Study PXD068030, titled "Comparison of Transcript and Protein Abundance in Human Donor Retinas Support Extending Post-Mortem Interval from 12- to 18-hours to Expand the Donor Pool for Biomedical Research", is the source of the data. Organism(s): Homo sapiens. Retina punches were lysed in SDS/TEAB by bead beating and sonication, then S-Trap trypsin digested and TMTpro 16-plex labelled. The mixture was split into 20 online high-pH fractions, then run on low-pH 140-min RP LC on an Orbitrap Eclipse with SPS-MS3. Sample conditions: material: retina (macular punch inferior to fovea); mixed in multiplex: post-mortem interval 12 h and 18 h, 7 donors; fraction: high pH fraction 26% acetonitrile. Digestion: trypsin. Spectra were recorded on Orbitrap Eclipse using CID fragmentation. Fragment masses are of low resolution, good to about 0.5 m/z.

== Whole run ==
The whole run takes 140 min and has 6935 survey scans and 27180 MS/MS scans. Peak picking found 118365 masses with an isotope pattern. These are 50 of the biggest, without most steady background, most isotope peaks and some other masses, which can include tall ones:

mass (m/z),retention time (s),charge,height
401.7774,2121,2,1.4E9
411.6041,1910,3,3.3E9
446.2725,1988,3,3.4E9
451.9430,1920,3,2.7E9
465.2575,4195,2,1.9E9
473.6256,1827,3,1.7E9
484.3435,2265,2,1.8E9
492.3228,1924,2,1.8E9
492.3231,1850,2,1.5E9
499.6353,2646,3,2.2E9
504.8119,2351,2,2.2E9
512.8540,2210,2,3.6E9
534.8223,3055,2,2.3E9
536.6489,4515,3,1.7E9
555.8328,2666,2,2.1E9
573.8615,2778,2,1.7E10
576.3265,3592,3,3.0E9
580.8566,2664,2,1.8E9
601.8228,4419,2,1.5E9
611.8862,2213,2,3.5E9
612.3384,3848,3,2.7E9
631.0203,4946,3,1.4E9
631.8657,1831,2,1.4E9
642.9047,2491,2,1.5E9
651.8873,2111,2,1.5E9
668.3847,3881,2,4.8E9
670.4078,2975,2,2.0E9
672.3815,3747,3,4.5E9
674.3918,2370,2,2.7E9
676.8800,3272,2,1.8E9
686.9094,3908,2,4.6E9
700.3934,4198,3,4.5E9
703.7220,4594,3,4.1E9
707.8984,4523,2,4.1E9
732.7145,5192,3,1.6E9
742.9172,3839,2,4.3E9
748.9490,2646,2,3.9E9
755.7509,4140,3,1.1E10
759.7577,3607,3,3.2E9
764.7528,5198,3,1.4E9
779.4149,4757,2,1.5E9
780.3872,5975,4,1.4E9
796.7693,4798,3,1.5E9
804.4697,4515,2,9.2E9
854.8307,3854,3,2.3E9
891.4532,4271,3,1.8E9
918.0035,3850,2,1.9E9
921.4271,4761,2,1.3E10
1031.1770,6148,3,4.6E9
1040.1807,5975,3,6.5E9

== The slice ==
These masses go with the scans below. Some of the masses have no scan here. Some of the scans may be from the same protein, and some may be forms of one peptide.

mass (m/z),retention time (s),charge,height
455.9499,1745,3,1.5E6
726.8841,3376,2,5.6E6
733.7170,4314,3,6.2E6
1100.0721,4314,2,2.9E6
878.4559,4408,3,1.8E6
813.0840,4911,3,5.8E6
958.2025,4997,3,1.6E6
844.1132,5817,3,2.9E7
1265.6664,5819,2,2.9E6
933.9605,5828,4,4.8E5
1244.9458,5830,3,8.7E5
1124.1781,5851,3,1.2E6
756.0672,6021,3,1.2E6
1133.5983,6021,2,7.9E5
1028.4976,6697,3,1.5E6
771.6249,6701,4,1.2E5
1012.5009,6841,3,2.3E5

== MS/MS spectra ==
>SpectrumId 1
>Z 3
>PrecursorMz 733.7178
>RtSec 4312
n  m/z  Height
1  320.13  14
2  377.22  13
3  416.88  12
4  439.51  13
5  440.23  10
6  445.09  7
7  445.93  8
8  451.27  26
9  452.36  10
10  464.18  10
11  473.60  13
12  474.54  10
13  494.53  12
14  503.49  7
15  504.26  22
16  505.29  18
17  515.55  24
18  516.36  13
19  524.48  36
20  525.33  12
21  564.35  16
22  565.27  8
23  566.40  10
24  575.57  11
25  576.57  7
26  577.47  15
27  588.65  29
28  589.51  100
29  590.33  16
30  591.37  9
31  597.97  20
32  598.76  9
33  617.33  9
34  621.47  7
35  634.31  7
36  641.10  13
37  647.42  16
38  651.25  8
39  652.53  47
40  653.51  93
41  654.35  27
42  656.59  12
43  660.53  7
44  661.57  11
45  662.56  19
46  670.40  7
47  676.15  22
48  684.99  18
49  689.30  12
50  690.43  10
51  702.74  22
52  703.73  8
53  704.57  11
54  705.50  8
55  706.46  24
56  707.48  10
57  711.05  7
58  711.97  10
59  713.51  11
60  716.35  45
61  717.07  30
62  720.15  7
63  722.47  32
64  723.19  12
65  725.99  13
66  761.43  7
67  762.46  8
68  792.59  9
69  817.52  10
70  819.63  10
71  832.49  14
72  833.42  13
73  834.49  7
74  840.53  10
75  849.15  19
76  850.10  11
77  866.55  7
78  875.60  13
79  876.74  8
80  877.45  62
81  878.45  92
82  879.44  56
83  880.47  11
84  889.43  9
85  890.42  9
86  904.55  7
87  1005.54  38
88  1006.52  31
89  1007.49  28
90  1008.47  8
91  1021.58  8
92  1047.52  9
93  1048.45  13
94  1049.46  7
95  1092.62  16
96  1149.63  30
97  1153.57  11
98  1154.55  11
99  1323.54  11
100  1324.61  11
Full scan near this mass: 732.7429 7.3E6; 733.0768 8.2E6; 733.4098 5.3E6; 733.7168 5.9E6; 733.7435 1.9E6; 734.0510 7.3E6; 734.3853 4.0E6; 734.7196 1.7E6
Sequences that fit: {"[TMTpro]-VADGGGAGGTFQPYLDTLR": 0.90}
Identified fragments: {"y8++": 503.49, "y4": 504.26, "b10++": 524.48, "b11++": 597.97, "y5": 617.33, "b4": 647.42, "b5": 704.57, "y13++": 720.15, "b6": 761.43, "b7": 832.49, "y7": 877.45, "b8": 889.43, "y8": 1005.54, "y8 M+1": 1006.52, "b10": 1047.52}

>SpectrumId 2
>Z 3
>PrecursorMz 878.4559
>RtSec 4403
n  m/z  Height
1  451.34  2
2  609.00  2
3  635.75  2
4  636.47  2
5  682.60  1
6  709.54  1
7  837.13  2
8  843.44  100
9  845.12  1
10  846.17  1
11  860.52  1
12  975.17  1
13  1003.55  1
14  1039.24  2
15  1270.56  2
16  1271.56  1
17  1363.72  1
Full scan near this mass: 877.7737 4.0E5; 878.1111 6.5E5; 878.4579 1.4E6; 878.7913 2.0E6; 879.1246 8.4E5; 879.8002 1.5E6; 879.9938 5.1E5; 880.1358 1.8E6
Sequences that fit: {"[TMTpro]-IVSQNVGDVFPGIQDSGQDTPR": 0.60, "none of these": 0.40}
Identified fragments: {"b9++": 609.00, "y12": 1270.56, "y12 M+1": 1271.56}

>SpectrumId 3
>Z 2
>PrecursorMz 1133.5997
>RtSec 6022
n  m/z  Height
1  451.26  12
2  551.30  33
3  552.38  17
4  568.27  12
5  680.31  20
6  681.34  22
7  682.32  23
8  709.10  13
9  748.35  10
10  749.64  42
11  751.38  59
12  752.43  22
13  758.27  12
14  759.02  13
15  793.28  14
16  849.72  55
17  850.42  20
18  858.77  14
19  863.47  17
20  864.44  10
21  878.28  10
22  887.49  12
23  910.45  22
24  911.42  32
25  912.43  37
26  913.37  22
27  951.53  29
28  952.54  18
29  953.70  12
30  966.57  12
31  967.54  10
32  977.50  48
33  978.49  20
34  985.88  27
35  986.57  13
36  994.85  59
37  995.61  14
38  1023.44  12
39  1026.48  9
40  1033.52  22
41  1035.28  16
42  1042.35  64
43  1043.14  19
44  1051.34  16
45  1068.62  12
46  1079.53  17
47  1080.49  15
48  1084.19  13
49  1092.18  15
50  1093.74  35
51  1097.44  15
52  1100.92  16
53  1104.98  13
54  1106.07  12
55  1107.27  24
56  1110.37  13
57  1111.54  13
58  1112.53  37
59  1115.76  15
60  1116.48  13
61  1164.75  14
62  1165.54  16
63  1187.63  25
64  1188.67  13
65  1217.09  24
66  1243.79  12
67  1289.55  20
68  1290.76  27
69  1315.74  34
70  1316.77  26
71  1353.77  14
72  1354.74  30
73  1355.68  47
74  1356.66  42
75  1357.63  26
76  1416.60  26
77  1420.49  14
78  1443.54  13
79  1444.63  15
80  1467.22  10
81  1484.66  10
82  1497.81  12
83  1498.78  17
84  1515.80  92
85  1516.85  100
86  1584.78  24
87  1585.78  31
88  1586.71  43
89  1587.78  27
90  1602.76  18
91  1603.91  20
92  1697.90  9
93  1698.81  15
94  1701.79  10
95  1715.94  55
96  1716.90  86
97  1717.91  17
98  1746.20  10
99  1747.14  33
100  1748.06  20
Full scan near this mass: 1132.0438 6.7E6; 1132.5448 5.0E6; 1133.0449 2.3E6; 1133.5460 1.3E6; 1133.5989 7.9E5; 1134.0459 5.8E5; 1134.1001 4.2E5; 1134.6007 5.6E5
Sequences that fit: {"[TMTpro]-SENLDNPIQTVSLGQSLF": 0.99}
Identified fragments: {"y5": 551.30, "b4": 748.35, "y7": 751.38, "y7 M+1": 752.43, "y8": 850.42, "b5": 863.47, "b5 M+1": 864.44, "y9": 951.53, "y9 M+1": 952.54, "b6": 977.50, "b6 M+1": 978.49, "y10": 1079.53, "y10 M+1": 1080.49, "b8": 1187.63, "b8 M+1": 1188.67, "b9": 1315.74, "b9 M+1": 1316.77, "b11-H2O": 1497.81, "b11-NH3": 1498.78, "b11": 1515.80, "b11 M+1": 1516.85, "b12-H2O": 1584.78, "b12-NH3": 1585.78, "b12": 1602.76, "b12 M+1": 1603.91, "b13-H2O": 1697.90, "b13": 1715.94}

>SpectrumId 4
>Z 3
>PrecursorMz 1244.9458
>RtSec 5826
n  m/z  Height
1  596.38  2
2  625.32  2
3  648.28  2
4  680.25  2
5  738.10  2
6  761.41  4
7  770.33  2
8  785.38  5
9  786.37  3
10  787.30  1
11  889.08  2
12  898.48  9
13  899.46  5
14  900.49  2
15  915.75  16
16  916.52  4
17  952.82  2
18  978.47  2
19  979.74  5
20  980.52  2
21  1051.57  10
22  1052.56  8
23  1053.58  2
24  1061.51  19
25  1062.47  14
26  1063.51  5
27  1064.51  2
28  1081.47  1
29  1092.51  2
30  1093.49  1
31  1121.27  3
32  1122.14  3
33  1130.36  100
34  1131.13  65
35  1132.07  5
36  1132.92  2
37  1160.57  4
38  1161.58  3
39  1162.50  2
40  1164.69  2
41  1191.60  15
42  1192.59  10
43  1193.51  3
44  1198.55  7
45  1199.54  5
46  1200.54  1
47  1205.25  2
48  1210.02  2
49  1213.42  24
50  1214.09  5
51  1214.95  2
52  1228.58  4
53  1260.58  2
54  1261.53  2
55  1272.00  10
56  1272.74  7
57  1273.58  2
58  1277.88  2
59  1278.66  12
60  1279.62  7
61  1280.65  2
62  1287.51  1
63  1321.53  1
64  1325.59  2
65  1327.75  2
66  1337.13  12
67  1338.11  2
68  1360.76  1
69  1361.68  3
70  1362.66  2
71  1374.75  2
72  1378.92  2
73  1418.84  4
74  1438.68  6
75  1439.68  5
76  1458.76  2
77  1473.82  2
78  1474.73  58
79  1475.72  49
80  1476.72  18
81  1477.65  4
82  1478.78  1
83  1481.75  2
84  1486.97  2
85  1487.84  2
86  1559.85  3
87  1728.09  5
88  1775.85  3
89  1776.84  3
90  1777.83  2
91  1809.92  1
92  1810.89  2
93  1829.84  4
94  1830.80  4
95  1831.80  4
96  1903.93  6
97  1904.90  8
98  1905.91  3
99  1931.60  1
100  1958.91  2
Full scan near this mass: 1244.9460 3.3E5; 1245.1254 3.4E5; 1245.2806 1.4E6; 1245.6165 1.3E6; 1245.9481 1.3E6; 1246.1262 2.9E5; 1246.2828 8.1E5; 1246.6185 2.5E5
Sequences that fit: {"[TMTpro]-EDVLGC[Carbamidomethyl]NVSPVPGFQPQDESLVYLC[Carbamidomethyl]YTVSR": 0.99}
Identified fragments: {"b4": 761.41, "y6": 785.38, "y6 M+1": 786.37, "y7": 898.48, "y7 M+1": 899.46, "y15++": 915.75, "y8": 1061.51, "y8 M+1": 1062.47, "y19++": 1130.36, "y9": 1160.57, "y9 M+1": 1161.58, "b8": 1191.60, "b8 M+1": 1192.59, "y22++": 1272.00, "b9": 1278.66, "b9 M+1": 1279.62, "b22++": 1337.13, "b11 or b24++": 1474.73, "b14": 1775.85, "b14 M+1": 1776.84, "y15": 1829.84, "y15 M+1": 1830.80, "b15": 1903.93, "b15 M+1": 1904.90}

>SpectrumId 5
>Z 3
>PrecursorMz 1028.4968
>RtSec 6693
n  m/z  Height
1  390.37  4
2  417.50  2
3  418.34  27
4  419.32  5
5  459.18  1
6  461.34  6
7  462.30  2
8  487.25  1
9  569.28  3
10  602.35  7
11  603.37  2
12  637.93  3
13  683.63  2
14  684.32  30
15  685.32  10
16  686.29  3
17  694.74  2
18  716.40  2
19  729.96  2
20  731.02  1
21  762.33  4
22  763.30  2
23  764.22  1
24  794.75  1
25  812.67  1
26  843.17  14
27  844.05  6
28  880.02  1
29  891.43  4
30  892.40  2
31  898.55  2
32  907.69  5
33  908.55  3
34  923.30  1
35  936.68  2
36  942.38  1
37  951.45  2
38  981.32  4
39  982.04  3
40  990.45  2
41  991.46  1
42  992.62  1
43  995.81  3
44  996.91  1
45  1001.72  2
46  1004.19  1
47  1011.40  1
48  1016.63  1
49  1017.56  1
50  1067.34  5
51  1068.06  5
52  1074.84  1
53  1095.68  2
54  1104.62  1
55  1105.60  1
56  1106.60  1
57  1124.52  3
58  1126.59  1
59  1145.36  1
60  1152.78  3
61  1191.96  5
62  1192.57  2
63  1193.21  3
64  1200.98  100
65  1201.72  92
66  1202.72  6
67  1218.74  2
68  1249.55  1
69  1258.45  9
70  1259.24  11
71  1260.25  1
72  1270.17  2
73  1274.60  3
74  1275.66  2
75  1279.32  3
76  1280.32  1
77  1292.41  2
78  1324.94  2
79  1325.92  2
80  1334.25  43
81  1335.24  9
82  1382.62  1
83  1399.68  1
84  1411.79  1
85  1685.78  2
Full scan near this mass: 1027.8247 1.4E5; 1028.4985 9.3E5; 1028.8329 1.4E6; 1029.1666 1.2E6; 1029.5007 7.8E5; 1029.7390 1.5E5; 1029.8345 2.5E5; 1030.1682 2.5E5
Sequences that fit: {"[TMTpro]-IC[Trioxidation]DPGLTAFEPEALGNLVEGMDFHR": 0.90}
Identified fragments: {"a1": 390.37, "b1": 418.34, "b1 M+1": 419.32, "b2": 569.28, "y11++": 637.93, "b3": 684.32, "b3 M+1": 685.32, "y6": 762.33, "y6 M+1": 763.30, "y15++": 843.17, "y7": 891.43, "y7 M+1": 892.40, "y16++": 907.69, "y17++": 981.32, "b16-H2O++": 982.04, "y19++": 1067.34, "y22++": 1200.98, "y23++": 1258.45, "y11": 1274.60, "y11 M+1": 1275.66}

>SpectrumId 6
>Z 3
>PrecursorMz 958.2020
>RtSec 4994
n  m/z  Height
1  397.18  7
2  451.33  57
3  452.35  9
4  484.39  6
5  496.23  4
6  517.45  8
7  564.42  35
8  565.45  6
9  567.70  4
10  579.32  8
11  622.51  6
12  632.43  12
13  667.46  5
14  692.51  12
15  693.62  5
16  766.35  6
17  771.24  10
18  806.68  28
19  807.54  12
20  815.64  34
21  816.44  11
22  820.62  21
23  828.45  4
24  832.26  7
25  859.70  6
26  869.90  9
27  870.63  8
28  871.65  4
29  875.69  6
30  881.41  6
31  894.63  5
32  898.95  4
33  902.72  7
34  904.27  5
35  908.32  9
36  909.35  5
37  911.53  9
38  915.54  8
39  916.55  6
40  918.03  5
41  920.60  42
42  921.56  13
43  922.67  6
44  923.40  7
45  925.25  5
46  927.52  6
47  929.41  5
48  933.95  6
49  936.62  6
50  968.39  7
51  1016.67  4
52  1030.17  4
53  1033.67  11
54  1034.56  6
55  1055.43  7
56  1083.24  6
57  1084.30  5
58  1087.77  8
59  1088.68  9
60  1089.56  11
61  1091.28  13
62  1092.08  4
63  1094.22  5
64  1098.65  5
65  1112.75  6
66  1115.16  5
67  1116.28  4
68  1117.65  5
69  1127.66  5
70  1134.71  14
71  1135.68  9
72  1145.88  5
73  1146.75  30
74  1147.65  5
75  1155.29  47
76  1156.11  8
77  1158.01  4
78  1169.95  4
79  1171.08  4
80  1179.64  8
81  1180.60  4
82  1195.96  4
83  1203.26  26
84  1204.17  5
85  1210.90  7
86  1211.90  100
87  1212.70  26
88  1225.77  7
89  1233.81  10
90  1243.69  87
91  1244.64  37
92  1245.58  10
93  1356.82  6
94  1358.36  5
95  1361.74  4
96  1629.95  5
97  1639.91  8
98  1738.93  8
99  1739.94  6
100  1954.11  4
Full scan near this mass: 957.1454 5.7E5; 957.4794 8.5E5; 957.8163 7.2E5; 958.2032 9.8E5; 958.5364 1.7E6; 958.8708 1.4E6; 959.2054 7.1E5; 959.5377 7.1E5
Sequences that fit: {"[TMTpro]-VLN[Deamidated]GPEGDGVPEAVVTLNNQIK[TMTpro]": 0.95}
Identified fragments: {"y1": 451.33, "y1 M+1": 452.35, "b2": 517.45, "y2": 564.42, "y2 M+1": 565.45, "b3": 632.43, "y3": 692.51, "y3 M+1": 693.62, "b13++": 771.24, "y4 or y12-H2O++": 806.68, "y12++": 815.64, "b14++": 820.62, "b15++": 869.90, "b16-H2O++": 911.53, "b6": 915.54, "y5": 920.60, "y5 M+1": 921.56, "y6-NH3": 1016.67, "y6": 1033.67, "y6 M+1": 1034.56, "b19++": 1091.28, "y7-NH3": 1117.65, "b9-NH3": 1127.66, "y7": 1134.71, "y7 M+1": 1135.68, "b20++": 1155.29, "b21++": 1211.90, "b10-H2O": 1225.77, "y8": 1233.81, "b10": 1243.69, "b10 M+1": 1244.64, "y12": 1629.95, "b14": 1639.91, "b15": 1738.93, "b15 M+1": 1739.94}

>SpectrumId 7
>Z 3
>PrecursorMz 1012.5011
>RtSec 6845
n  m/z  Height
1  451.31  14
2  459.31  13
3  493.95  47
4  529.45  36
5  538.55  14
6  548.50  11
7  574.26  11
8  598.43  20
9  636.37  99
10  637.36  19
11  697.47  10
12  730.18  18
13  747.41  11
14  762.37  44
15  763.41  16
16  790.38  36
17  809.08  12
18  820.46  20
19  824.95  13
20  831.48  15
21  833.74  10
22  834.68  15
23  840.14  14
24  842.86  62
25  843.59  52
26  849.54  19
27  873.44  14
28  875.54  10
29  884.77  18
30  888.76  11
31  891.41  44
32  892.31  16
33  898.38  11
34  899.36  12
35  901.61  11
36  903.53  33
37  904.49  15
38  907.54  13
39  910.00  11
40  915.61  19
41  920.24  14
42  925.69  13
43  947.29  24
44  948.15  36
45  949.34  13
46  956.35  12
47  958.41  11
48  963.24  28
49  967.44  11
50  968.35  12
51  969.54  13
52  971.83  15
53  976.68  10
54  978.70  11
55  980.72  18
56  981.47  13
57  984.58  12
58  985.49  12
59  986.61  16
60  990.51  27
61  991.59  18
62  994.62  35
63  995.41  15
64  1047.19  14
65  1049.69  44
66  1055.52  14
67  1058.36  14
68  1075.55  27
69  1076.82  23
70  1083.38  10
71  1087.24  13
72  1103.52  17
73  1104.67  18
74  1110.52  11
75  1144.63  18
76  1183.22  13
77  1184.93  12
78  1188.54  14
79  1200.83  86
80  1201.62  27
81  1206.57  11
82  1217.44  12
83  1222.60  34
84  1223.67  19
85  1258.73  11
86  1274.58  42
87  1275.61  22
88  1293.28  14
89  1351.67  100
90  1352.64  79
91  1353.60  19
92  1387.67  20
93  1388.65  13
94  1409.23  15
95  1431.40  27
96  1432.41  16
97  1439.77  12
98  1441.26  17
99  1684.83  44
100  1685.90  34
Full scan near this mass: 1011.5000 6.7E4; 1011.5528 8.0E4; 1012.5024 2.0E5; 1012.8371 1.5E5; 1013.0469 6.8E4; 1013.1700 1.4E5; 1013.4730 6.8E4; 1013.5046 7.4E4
Compared with scan 5, the neutral mass is about 47.99 Da lighter. Shared peaks include scan 5's y6, y7, y11, y15++, y16++ and y22++. Moved by the same mass: scan 5's b3 to 636.37.
Sequences that fit: {"[TMTpro]-ICDPGLTAFEPEALGNLVEGMDFHR": 0.99}
Identified fragments: {"y3": 459.31, "y4": 574.26, "b3": 636.37, "b3 M+1": 637.36, "y13++": 730.18, "y6": 762.37, "y6 M+1": 763.41, "b5": 790.38, "b13++": 824.95, "y15++": 842.86, "a6": 875.54, "y7": 891.41, "y7 M+1": 892.31, "b6": 903.53, "b6 M+1": 904.49, "y16++": 907.54, "b15++": 910.00, "y8": 990.51, "y8 M+1": 991.59, "b8": 1075.55, "y9": 1103.52, "y22++": 1200.83, "b9 or b21-H2O++": 1222.60, "y11": 1274.58, "y11 M+1": 1275.61, "b10": 1351.67, "b10 M+1": 1352.64, "y12": 1387.67, "y12 M+1": 1388.65, "b24++": 1431.40, "y15": 1684.83, "y15 M+1": 1685.90}

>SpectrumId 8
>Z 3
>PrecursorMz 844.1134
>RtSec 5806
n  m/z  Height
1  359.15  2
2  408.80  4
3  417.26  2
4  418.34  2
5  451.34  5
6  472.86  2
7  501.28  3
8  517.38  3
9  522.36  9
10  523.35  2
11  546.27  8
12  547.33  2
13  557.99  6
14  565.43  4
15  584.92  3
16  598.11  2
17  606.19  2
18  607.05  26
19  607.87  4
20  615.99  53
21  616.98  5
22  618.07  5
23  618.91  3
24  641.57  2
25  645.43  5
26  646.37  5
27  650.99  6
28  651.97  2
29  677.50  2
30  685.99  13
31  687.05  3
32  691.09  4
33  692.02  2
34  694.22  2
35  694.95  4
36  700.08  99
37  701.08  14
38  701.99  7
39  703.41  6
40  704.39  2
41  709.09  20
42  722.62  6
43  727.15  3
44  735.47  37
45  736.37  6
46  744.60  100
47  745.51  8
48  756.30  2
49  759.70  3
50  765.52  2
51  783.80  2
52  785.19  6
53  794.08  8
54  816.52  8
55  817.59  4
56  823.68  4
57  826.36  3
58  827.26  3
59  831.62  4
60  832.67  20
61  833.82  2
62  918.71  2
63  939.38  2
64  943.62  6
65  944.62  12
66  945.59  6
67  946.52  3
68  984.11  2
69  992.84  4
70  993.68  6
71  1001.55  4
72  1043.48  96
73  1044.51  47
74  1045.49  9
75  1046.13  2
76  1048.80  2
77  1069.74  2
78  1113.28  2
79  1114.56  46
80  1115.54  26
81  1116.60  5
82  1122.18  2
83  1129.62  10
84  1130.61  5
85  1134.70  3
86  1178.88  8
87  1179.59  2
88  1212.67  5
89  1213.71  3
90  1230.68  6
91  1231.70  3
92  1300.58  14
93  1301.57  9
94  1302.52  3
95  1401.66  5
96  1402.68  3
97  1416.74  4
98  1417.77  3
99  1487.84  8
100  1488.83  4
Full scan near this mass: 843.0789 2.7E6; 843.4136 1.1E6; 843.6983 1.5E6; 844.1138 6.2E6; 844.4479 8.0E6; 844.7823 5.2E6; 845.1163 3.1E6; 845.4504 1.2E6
Sequences that fit: {"[TMTpro]-LVEGLQGQTWAPDWVEELR": 0.99}
Identified fragments: {"y3": 417.26, "b2": 517.38, "y8++": 522.36, "y4": 546.27, "y4 M+1": 547.33, "b9-H2O++": 607.05, "b9++": 615.99, "y5": 645.43, "y10++": 650.99, "b10-H2O++": 700.08, "b4": 703.41, "b4 M+1": 704.39, "b10++": 709.09, "b11-H2O++": 735.47, "b11++": 744.60, "y12++": 765.52, "b5": 816.52, "b5 M+1": 817.59, "b6": 944.62, "b6 M+1": 945.59, "b7": 1001.55, "y8": 1043.48, "y8 M+1": 1044.51, "y9": 1114.56, "y9 M+1": 1115.54, "b17++": 1122.18, "b8": 1129.62, "b8 M+1": 1130.61, "b18++": 1178.88, "b9-H2O": 1212.67, "b9": 1230.68, "b9 M+1": 1231.70, "y10": 1300.58, "y10 M+1": 1301.57, "y11": 1401.66, "y11 M+1": 1402.68, "b10": 1416.74, "b10 M+1": 1417.77, "b11": 1487.84, "b11 M+1": 1488.83}

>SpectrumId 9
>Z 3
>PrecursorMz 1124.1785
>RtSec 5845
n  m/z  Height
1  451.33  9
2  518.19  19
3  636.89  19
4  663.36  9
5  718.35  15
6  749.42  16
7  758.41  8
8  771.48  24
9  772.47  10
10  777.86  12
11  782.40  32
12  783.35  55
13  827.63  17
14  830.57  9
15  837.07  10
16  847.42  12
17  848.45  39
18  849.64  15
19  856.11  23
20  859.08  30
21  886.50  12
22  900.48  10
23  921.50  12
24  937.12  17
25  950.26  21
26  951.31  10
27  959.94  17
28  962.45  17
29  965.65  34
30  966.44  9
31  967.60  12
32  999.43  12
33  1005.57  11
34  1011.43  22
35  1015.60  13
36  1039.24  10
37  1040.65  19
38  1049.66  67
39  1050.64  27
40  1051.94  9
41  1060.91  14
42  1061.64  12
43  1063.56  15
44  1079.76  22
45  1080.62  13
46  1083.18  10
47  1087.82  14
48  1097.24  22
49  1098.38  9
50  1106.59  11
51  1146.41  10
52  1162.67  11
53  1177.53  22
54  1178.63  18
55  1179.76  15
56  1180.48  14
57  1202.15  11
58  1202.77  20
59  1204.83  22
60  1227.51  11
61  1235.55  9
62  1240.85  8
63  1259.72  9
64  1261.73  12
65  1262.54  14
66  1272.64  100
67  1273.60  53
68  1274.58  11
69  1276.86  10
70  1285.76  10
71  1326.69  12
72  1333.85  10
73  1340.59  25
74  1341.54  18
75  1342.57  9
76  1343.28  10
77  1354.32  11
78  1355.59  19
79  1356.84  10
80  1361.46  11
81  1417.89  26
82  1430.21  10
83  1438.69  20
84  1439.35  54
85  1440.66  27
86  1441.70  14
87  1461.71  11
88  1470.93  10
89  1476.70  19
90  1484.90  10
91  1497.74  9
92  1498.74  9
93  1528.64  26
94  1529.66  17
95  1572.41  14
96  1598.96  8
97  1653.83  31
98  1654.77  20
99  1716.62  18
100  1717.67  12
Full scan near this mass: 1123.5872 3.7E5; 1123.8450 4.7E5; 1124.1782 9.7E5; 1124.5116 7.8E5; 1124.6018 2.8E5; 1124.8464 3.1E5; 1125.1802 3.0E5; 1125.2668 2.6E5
Sequences that fit: unassigned

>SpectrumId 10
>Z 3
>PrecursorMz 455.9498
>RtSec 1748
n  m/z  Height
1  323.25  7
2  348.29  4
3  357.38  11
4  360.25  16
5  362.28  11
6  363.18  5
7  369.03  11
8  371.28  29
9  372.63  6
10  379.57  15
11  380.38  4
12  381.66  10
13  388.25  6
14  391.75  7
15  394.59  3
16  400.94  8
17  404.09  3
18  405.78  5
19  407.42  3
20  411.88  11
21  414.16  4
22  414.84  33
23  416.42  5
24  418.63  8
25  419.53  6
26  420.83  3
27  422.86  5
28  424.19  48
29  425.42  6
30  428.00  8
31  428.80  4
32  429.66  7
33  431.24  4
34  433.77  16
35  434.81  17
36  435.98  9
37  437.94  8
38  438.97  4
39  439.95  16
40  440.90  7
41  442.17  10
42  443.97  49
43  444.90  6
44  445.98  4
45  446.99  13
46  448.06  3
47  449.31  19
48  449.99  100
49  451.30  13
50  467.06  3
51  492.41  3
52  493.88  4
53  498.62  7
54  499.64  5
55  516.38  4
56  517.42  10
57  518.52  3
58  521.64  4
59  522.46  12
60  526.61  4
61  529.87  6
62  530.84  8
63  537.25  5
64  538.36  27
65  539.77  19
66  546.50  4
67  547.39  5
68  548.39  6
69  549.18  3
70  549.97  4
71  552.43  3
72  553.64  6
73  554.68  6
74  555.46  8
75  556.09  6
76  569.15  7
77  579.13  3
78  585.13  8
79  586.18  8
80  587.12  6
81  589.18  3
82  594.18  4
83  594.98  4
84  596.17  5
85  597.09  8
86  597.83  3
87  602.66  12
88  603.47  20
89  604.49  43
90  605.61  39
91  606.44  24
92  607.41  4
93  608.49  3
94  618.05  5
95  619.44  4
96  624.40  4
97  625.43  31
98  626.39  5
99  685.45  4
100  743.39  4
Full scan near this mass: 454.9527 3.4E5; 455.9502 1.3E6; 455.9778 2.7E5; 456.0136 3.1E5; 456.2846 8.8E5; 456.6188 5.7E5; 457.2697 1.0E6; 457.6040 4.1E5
Sequences that fit: {"[TMTpro]-VLSHSSK[TMTpro]": 0.98}
Identified fragments: {"b4++": 371.28, "y4++": 381.66, "b5++": 414.84, "precursor-H2O+++": 449.99, "y1": 451.30, "b2": 517.42, "b2 M+1": 518.52, "y2": 538.36, "b3": 604.49, "y3": 625.43, "y3 M+1": 626.39}

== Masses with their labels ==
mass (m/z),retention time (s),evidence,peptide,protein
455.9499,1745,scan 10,[TMTpro]-VLSHSSK[TMTpro],ILVBL
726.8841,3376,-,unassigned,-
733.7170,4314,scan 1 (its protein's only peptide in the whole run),[TMTpro]-VADGGGAGGTFQPYLDTLR,SRPRB (rests on one peptide)
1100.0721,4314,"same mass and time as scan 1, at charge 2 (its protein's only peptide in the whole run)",[TMTpro]-VADGGGAGGTFQPYLDTLR,SRPRB (rests on one peptide)
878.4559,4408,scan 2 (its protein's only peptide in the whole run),[TMTpro]-IVSQNVGDVFPGIQDSGQDTPR (uncertain),"ZBTB20, if the peptide is right (rests on one peptide)"
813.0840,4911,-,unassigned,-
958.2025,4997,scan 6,[TMTpro]-VLN[Deamidated]GPEGDGVPEAVVTLNNQIK[TMTpro],NOMO1 (or a close relative)
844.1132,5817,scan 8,[TMTpro]-LVEGLQGQTWAPDWVEELR,ILVBL
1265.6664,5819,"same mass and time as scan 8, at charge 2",[TMTpro]-LVEGLQGQTWAPDWVEELR,ILVBL
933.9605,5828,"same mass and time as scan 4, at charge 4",[TMTpro]-EDVLGC[Carbamidomethyl]NVSPVPGFQPQDESLVYLC[Carbamidomethyl]YTVSR,NOMO1 (or a close relative)
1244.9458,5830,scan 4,[TMTpro]-EDVLGC[Carbamidomethyl]NVSPVPGFQPQDESLVYLC[Carbamidomethyl]YTVSR,NOMO1 (or a close relative)
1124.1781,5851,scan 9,unassigned,-
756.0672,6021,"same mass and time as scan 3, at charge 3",[TMTpro]-SENLDNPIQTVSLGQSLF,NOMO1 (or a close relative)
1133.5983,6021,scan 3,[TMTpro]-SENLDNPIQTVSLGQSLF,NOMO1 (or a close relative)
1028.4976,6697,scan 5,[TMTpro]-IC[Trioxidation]DPGLTAFEPEALGNLVEGMDFHR,CAMK2D
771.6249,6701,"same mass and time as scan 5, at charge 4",[TMTpro]-IC[Trioxidation]DPGLTAFEPEALGNLVEGMDFHR,CAMK2D
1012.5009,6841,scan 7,[TMTpro]-ICDPGLTAFEPEALGNLVEGMDFHR,CAMK2D

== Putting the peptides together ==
- Scans 3, 4 and 6: 3 peptides of BOS complex subunit NOMO1 (NOMO1, Q15155). These scans cover residues 245-274, 335-356 and 1080-1097 of its 1222 residues. Each could also come from a close relative.
- Scans 8 and 10: 2 peptides of 2-hydroxyacyl-CoA lyase 2 (ILVBL, A1L0T0). These scans cover residues 363-369 and 405-423 of its 632 residues.